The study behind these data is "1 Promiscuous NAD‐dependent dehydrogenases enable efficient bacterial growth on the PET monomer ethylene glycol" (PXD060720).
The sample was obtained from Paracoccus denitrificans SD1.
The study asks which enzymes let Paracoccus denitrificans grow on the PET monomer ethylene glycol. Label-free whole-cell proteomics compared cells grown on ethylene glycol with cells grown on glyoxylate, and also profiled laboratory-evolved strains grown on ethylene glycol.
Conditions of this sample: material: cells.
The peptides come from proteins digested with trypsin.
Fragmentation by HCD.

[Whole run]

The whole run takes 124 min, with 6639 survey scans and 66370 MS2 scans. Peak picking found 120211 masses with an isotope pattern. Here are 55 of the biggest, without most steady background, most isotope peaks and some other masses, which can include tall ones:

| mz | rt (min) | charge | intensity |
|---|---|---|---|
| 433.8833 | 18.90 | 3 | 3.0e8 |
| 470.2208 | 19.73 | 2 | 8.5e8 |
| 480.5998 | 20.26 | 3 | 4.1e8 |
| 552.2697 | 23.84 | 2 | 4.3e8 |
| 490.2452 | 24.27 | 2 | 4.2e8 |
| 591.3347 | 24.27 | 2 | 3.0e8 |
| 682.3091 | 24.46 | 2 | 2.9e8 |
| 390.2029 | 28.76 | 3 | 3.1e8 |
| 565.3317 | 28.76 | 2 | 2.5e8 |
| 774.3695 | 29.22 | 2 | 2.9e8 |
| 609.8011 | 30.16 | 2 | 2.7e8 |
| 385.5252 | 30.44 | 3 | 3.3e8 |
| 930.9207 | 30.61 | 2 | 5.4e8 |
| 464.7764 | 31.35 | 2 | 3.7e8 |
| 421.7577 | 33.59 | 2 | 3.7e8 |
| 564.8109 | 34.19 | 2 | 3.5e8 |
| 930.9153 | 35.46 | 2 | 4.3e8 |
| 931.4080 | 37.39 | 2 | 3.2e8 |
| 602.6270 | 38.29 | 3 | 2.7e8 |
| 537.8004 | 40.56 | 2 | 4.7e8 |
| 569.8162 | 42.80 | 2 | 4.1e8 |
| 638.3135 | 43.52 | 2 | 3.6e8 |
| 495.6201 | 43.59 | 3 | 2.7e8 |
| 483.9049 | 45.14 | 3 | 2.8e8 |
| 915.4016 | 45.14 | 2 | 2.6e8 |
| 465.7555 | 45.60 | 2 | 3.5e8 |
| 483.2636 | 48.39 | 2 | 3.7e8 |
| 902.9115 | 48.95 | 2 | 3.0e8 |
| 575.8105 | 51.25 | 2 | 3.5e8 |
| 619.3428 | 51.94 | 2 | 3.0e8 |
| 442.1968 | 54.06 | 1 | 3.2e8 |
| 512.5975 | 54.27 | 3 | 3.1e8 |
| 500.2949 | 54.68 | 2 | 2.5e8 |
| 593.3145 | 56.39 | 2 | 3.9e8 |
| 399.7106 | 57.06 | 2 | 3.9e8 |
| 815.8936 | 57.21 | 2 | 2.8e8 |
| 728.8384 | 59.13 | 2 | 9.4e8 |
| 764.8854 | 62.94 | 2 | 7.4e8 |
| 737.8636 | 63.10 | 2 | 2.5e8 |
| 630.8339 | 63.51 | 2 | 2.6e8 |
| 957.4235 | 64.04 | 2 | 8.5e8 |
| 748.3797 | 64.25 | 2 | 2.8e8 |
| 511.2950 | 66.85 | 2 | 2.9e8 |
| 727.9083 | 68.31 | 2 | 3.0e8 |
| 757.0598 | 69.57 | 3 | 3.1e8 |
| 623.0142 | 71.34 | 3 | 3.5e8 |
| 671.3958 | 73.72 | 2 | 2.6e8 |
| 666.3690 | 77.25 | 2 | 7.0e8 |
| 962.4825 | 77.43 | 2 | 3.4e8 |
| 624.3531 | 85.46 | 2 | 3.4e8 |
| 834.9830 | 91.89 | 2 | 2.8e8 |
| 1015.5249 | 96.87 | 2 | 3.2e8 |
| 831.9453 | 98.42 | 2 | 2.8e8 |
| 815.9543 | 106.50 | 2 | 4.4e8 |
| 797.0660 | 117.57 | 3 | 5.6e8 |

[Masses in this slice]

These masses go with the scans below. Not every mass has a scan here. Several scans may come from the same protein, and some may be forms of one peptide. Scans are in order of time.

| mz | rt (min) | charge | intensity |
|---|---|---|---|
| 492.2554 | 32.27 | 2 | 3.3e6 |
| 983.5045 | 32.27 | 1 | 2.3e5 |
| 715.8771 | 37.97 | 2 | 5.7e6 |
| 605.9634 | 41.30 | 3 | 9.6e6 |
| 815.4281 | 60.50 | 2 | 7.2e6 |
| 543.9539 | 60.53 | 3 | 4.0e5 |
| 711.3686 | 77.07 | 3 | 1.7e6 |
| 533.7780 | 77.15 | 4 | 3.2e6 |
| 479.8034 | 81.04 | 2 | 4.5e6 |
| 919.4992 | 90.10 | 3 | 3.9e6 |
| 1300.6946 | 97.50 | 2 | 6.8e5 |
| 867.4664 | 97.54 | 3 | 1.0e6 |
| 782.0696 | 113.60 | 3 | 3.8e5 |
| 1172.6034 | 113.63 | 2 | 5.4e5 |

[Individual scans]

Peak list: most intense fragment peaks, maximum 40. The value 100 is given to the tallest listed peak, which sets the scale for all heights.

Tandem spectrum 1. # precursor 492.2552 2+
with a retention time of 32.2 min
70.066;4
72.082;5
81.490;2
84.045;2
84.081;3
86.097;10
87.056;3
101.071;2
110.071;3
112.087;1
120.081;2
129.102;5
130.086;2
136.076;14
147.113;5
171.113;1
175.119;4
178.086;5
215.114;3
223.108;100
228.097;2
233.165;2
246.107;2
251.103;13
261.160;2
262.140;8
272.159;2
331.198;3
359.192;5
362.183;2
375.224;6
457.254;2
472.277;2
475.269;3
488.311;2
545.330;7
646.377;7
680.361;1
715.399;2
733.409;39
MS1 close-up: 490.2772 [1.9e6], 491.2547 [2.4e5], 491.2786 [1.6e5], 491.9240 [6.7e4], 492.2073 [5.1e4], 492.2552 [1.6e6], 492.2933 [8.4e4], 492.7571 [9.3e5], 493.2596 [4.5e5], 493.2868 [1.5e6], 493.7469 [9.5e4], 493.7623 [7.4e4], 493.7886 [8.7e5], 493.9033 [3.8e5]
Ions assigned:
147.113 y1 +K
262.140 y2 +D
375.224 y3 +L
488.311 y4 +L
545.330 y5 +G
646.377 y6 +T
733.409 y7 +S
251.103 b2 +SY
129.102 y1-H2O
130.086 y1-NH3
715.399 y7-H2O
223.108 a2
171.113 GL internal
228.097 STG-H2O internal
246.107 STG internal
272.159 TGL internal
359.192 STGL internal
84.081 imm(K-NH3)
86.097 imm(L/I)
136.076 imm(Y)
Interpretation: SYSTGLLDK
Confidence: 99%
Alternatives: n/a
Source protein: 3-hydroxyacyl-CoA dehydrogenase (Pden_2871, A1B611)

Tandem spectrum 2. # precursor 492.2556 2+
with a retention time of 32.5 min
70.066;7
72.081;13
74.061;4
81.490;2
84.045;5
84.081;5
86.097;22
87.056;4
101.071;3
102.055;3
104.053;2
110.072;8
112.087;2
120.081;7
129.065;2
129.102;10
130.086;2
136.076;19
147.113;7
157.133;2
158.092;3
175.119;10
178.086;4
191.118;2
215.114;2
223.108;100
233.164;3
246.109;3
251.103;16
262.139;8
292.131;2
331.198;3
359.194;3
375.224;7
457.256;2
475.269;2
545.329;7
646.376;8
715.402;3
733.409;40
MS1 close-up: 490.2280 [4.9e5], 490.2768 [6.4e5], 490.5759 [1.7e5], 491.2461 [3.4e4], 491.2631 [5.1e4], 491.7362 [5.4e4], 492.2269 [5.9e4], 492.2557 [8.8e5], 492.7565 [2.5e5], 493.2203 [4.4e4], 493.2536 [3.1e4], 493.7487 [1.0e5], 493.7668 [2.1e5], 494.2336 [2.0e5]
The same precursor as scan 1 and at about the same time. The peaks in common include scan 1's b2, y1, y2, y3, y5, y6 and y7.
Ions assigned:
147.113 y1 +K
262.139 y2 +D
375.224 y3 +L
545.329 y5 +GL
646.376 y6 +T
733.409 y7 +S
251.103 b2 +SY
129.102 y1-H2O
130.086 y1-NH3
715.402 y7-H2O
223.108 a2
246.109 STG internal
359.194 STGL internal
74.061 imm(T)
84.081 imm(K-NH3)
86.097 imm(L/I)
136.076 imm(Y)
Interpretation: SYSTGLLDK
Confidence: 99%
Alternatives: n/a
Source protein: 3-hydroxyacyl-CoA dehydrogenase (Pden_2871, A1B611)

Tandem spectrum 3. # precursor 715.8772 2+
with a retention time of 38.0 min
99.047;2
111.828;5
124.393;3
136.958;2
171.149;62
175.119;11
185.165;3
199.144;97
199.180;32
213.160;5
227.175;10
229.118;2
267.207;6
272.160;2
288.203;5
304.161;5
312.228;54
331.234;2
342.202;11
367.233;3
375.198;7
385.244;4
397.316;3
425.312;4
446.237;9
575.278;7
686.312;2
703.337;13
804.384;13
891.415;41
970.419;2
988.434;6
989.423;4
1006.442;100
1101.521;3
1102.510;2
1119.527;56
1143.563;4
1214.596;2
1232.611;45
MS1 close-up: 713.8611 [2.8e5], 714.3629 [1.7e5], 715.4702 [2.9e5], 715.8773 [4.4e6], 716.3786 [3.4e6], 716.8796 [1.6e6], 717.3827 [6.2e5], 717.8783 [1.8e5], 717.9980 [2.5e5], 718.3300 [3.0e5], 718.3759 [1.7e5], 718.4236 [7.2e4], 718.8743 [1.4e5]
Ions assigned:
175.119 y1 +R
304.161 y2 +E
375.198 y3 +A
446.237 y4 +A
575.278 y5 +E
703.337 y6 +Q
804.384 y7 +T
891.415 y8 +S
1006.442 y9 +D
1119.527 y10 +I
1232.611 y11 +L
199.144 b2 +VV
312.228 b3 +L
425.312 b4 +I
686.312 y6-NH3
988.434 y9-H2O
989.423 y9-NH3
1101.521 y10-H2O
1102.510 y10-NH3
1214.596 y11-H2O
171.149 a2
397.316 a4
185.165 VL-CO internal
199.180 LI-CO internal
213.160 VL internal
227.175 LI internal
229.118 ID internal
342.202 LID internal
Interpretation: VVLIDSTQEAAER
Confidence: 99%
Alternatives: n/a
Source protein: 3-hydroxyacyl-CoA dehydrogenase (Pden_2871, A1B611)

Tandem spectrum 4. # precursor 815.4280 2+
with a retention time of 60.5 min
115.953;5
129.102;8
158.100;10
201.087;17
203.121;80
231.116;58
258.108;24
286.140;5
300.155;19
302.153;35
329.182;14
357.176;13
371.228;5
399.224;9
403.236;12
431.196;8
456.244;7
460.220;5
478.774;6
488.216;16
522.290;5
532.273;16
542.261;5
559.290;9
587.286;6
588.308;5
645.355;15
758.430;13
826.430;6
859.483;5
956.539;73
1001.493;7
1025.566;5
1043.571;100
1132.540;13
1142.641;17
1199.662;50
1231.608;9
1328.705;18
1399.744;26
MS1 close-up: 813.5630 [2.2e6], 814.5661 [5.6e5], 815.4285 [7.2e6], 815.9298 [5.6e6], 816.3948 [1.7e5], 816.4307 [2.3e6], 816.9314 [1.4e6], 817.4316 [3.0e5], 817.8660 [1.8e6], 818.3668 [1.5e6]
Ions assigned:
532.273 y5
645.355 y6 +I
859.483 y8 +TL
956.539 y9 +P
478.774 y9++
1043.571 y10 +S
522.290 y10++
1142.641 y11 +V
1199.662 y12 +G
1328.705 y13 +E
1399.744 y14 +A
231.116 b2 +MV
302.153 b3 +A
431.196 b4 +E
488.216 b5 +G
587.286 b6 +V
129.102 y1-H2O
1025.566 y10-H2O
203.121 a2
460.220 a5
559.290 a6
201.087 AE internal
258.108 AEG internal
286.140 EGV internal
357.176 IEN internal
Interpretation: MVAEGVSPTLIENAAK
Confidence: 99%
Alternatives: n/a
Source protein: 3-hydroxyacyl-CoA dehydrogenase (Pden_2871, A1B611)
Likely also present: AIDVVMNEGLAENVR, 2+, precursor 815.42. Ions: b3 300.155, b4 399.224, y5 588.308, y10 1132.540, y11 1231.608

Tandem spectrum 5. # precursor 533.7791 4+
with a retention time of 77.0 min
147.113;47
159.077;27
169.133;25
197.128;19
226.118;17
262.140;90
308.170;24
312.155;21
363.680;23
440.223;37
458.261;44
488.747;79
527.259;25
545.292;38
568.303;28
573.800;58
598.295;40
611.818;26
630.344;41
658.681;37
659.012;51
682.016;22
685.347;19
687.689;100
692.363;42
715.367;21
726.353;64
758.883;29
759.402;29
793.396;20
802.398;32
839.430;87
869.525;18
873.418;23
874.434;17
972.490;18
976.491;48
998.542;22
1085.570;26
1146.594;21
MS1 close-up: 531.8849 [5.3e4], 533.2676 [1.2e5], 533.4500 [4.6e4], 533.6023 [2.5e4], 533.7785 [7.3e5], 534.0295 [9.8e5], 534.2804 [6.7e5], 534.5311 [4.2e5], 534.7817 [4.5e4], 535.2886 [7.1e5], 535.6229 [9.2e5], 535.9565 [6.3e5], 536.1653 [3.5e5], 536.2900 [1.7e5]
Ions assigned:
147.113 y1 +K
262.140 y2 +D
458.261 y4 +PV
545.292 y5 +S
692.363 y6 +F
839.430 y7 +F
976.491 y8 +H
488.747 y8++
1146.594 y10 +GI
573.800 y10++
630.344 y11++ +I
658.681 y17+++
687.689 y18+++ +S
159.077 b2 +AS
598.295 b6
726.353 b7 +Q
363.680 b7++
873.418 b8 +F
169.133 PV-CO internal
197.128 PV internal
308.170 GIH internal
312.155 PVD internal
440.223 ARPD internal
659.012 y17+++ M+1
Interpretation: ASARPDQFIGIHFFSPVDK
Confidence: 99%
Alternatives: n/a
Source protein: 3-hydroxyacyl-CoA dehydrogenase (Pden_2871, A1B611)

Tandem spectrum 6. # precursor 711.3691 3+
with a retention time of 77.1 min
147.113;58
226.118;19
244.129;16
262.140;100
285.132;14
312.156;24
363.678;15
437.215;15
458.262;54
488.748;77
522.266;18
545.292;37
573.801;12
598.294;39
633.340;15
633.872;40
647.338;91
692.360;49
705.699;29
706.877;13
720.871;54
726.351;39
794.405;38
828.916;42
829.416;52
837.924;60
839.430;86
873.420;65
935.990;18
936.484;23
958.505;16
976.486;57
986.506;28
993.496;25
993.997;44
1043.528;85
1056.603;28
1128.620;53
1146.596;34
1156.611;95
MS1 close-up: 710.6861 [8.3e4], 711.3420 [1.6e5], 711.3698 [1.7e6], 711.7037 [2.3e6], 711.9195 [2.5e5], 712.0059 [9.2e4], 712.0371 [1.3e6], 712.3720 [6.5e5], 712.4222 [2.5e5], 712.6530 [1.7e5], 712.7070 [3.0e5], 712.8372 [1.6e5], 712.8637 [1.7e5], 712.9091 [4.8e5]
Same neutral mass as scan 5, at another charge and at about the same time. Recurring here: that scan's y4, y5, y6, y7, y8, y8++, y10 and y10++.
Ions assigned:
147.113 y1 +K
262.140 y2 +D
458.262 y4 +PV
545.292 y5 +S
692.360 y6 +F
839.430 y7 +F
976.486 y8 +H
488.748 y8++
1146.596 y10 +GI
573.801 y10++
598.294 b6
726.351 b7 +Q
363.678 b7++
873.420 b8 +F
437.215 b8++
986.506 b9 +I
1043.528 b10 +G
522.266 b10++
1156.611 b11 +I
647.338 b12++ +H
720.871 b13++ +F
794.405 b14++ +F
837.924 b15++ +S
935.990 b17++ +PV
993.496 b18++ +D
244.129 y2-H2O
828.916 b15-H2O++
829.416 b15-NH3++
958.505 a9
1128.620 a11
705.699 prec-NH3+++
285.132 HF internal
312.156 PVD internal
993.997 b18++ M+1
Interpretation: ASARPDQFIGIHFFSPVDK
Confidence: 99%
Alternatives: n/a
Source protein: 3-hydroxyacyl-CoA dehydrogenase (Pden_2871, A1B611)

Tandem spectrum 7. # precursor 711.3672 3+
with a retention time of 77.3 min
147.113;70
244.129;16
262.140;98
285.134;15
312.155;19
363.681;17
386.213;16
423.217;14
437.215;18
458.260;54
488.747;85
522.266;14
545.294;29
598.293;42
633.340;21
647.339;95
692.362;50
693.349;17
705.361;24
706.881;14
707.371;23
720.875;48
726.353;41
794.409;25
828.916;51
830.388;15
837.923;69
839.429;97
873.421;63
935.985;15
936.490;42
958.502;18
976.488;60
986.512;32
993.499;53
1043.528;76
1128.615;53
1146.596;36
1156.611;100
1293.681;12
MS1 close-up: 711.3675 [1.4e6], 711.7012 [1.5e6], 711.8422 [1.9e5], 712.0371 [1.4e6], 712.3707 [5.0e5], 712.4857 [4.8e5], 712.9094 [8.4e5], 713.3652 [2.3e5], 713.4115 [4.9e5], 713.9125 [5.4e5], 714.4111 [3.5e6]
Same precursor as scan 6 and at about the same time. Shared peaks include scan 6's y2, y4, y5, y6, y7, y8, y8++ and y10.
Ions assigned:
147.113 y1 +K
262.140 y2 +D
458.260 y4 +PV
545.294 y5 +S
692.362 y6 +F
839.429 y7 +F
976.488 y8 +H
488.747 y8++
1146.596 y10 +GI
386.213 b4
598.293 b6 +PD
726.353 b7 +Q
363.681 b7++
873.421 b8 +F
437.215 b8++
986.512 b9 +I
1043.528 b10 +G
522.266 b10++
1156.611 b11 +I
1293.681 b12 +H
647.339 b12++
720.875 b13++ +F
794.409 b14++ +F
837.923 b15++ +S
935.985 b17++ +PV
993.499 b18++ +D
244.129 y2-H2O
828.916 b15-H2O++
1128.615 a11
705.361 prec-H2O+++
285.134 HF internal
312.155 PVD internal
Interpretation: ASARPDQFIGIHFFSPVDK
Confidence: 99%
Alternatives: n/a
Source protein: 3-hydroxyacyl-CoA dehydrogenase (Pden_2871, A1B611)

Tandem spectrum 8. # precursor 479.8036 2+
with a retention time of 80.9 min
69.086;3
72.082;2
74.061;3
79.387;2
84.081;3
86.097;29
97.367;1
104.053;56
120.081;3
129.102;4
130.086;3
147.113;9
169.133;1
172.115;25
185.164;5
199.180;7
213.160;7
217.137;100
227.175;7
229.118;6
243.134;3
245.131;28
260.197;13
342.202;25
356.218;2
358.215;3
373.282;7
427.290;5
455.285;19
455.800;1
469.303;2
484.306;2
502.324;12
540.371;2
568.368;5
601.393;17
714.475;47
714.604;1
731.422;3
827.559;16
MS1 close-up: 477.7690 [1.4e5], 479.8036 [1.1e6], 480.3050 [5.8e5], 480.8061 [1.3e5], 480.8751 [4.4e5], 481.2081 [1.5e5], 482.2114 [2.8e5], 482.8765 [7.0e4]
Ions assigned:
147.113 y1 +K
260.197 y2 +I
373.282 y3 +I
502.324 y4 +E
601.393 y5 +V
714.475 y6 +L
827.559 y7 +L
245.131 b2 +ML
358.215 b3 +L
129.102 y1-H2O
130.086 y1-NH3
484.306 y4-H2O
217.137 a2
185.164 LV-CO internal
199.180 LL-CO internal
213.160 LV internal
227.175 LL internal
229.118 VE internal
243.134 EI internal
342.202 LVE internal
356.218 EII internal
455.285 LLVE internal
72.082 imm(V)
84.081 imm(K-NH3)
86.097 imm(L/I)
104.053 imm(M)
Interpretation: MLLVEIIK
Confidence: 99%
Alternatives: n/a
Source protein: 3-hydroxyacyl-CoA dehydrogenase (Pden_2871, A1B611)

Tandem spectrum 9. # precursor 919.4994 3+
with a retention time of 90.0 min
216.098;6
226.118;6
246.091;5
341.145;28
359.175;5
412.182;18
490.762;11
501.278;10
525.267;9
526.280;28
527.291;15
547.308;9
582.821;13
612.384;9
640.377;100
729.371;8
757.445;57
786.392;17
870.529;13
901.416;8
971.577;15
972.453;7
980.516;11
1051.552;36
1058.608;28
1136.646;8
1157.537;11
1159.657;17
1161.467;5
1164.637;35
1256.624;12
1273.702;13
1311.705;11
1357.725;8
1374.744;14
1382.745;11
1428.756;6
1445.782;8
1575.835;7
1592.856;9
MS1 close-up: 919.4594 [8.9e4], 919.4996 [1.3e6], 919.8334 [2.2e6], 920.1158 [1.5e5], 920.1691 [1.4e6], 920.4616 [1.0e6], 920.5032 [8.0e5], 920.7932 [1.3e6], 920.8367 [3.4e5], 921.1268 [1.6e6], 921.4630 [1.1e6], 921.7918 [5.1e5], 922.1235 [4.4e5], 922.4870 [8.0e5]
Ions assigned:
547.308 y5
757.445 y7 +PI
870.529 y8 +L
971.577 y9 +T
1058.608 y10 +S
1159.657 y11 +T
1273.702 y12 +N
1374.744 y13 +T
1445.782 y14 +A
1592.856 y15 +F
527.291 b5
640.377 b6 +I
980.516 b9 +PQD
490.762 b9++
1051.552 b10 +A
526.280 b10++
1164.637 b11 +I
582.821 b11++
1311.705 b12 +F
1382.745 b13 +A
1357.725 y13-NH3
1428.756 y14-NH3
1575.835 y15-NH3
612.384 a6
1136.646 a11
216.098 TN internal
226.118 PQ internal
341.145 PQD internal
412.182 PQDA internal
525.267 PQDAI internal
Interpretation: RAEAVIPQDAIFATNTSTLPISELAK
Confidence: 99%
Alternatives: n/a
Source protein: 3-hydroxyacyl-CoA dehydrogenase (Pden_2871, A1B611)

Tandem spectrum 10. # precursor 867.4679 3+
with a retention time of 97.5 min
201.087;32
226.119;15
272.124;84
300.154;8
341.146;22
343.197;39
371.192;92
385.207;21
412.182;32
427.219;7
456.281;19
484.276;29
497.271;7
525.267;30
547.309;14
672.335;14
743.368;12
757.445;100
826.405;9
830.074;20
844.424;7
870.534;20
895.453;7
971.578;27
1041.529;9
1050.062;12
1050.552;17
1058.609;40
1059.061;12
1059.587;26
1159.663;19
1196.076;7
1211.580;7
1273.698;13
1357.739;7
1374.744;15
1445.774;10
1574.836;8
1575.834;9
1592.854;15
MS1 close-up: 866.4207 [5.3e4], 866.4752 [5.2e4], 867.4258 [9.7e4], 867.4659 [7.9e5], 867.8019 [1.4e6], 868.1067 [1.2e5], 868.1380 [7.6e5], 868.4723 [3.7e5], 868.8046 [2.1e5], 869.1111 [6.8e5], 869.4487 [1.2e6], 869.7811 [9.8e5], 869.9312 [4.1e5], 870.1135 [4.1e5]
Compared with scan 9, the neutral mass is about 156.09 Da lighter. The peaks in common include scan 9's y8, y9, y10, y11, y12, y13, y14 and y15. Moved by the same mass: that scan's b5 to 371.192 (b4 here), b6 to 484.276 (b5 here), b10 to 895.453 (b9 here).
Ions assigned:
547.309 y5
757.445 y7 +PI
870.534 y8 +L
971.578 y9 +T
1058.609 y10 +S
1159.663 y11 +T
1273.698 y12 +N
1374.744 y13 +T
1445.774 y14 +A
1592.854 y15 +F
1059.061 y20++
201.087 b2 +AE
272.124 b3 +A
371.192 b4 +V
484.276 b5 +I
895.453 b9
1574.836 y15-H2O
1575.834 y15-NH3
1050.062 y20-H2O++
1050.552 y20-NH3++
343.197 a4
456.281 a5
226.119 PQ internal
300.154 EAV internal
341.146 PQD internal
412.182 PQDA internal
427.219 PISE internal
525.267 PQDAI internal
672.335 PQDAIF internal
Interpretation: AEAVIPQDAIFATNTSTLPISELAK
Confidence: 99%
Alternatives: n/a
Source protein: 3-hydroxyacyl-CoA dehydrogenase (Pden_2871, A1B611)

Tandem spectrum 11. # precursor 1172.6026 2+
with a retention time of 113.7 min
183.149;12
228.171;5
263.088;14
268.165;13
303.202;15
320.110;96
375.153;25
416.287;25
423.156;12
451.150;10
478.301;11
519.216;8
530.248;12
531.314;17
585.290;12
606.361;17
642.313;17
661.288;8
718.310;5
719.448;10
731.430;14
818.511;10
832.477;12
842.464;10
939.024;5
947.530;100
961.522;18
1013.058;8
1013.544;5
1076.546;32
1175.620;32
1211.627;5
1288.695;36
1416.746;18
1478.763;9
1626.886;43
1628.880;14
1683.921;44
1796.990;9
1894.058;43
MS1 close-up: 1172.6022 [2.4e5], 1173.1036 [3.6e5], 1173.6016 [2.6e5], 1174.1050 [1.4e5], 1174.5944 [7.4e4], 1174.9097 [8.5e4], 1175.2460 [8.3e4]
Ions assigned:
303.202 y3 +GVK
416.287 y4 +L
531.314 y5 +D
731.430 y7 +SI
832.477 y8 +T
961.522 y9 +E
1076.546 y10 +D
1175.620 y11 +V
1288.695 y12 +L
1416.746 y13 +Q
1626.886 y15 +PL
1683.921 y16 +G
842.464 y16++
1796.990 y17 +L
1894.058 y18 +P
947.530 y18++
1013.058 y19++ +M
263.088 b2 +MM
320.110 b3 +G
451.150 b4 +M
661.288 b6 +PL
718.310 b7 +G
228.171 y2-H2O
939.024 y18-NH3++
423.156 a4
268.165 PLG internal
478.301 PLGPL internal
606.361 PLGPLQ internal
Interpretation: MMGMPLGPLQLVDETSIDLGVK
Confidence: 99%
Alternatives: n/a
Source protein: 3-hydroxyacyl-CoA dehydrogenase (Pden_2871, A1B611)

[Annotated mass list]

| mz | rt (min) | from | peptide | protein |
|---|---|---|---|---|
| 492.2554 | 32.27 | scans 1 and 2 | SYSTGLLDK | 3-hydroxyacyl-CoA dehydrogenase (A1B611) |
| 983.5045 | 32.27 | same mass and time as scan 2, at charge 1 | SYSTGLLDK | 3-hydroxyacyl-CoA dehydrogenase (A1B611) |
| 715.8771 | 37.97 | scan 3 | VVLIDSTQEAAER | 3-hydroxyacyl-CoA dehydrogenase (A1B611) |
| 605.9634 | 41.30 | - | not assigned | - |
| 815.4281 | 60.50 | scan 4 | MVAEGVSPTLIENAAK | 3-hydroxyacyl-CoA dehydrogenase (A1B611) |
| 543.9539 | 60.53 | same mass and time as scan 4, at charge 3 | MVAEGVSPTLIENAAK | 3-hydroxyacyl-CoA dehydrogenase (A1B611) |
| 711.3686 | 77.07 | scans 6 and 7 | ASARPDQFIGIHFFSPVDK | 3-hydroxyacyl-CoA dehydrogenase (A1B611) |
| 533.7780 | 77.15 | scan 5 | ASARPDQFIGIHFFSPVDK | 3-hydroxyacyl-CoA dehydrogenase (A1B611) |
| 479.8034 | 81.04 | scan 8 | MLLVEIIK | 3-hydroxyacyl-CoA dehydrogenase (A1B611) |
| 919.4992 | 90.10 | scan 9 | RAEAVIPQDAIFATNTSTLPISELAK | 3-hydroxyacyl-CoA dehydrogenase (A1B611) |
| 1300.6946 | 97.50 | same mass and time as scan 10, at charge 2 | AEAVIPQDAIFATNTSTLPISELAK | 3-hydroxyacyl-CoA dehydrogenase (A1B611) |
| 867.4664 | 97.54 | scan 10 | AEAVIPQDAIFATNTSTLPISELAK | 3-hydroxyacyl-CoA dehydrogenase (A1B611) |
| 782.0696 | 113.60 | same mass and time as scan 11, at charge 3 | MMGMPLGPLQLVDETSIDLGVK | 3-hydroxyacyl-CoA dehydrogenase (A1B611) |
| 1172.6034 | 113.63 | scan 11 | MMGMPLGPLQLVDETSIDLGVK | 3-hydroxyacyl-CoA dehydrogenase (A1B611) |

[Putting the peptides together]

- Scans 1, 2, 3, 4, 5, 6, 7, 8, 9, 10 and 11: 8 peptides of 3-hydroxyacyl-CoA dehydrogenase (Pden_2871, A1B611). These scans cover residues 347-359, 362-370, 421-473 and 521-558 of its 727 residues.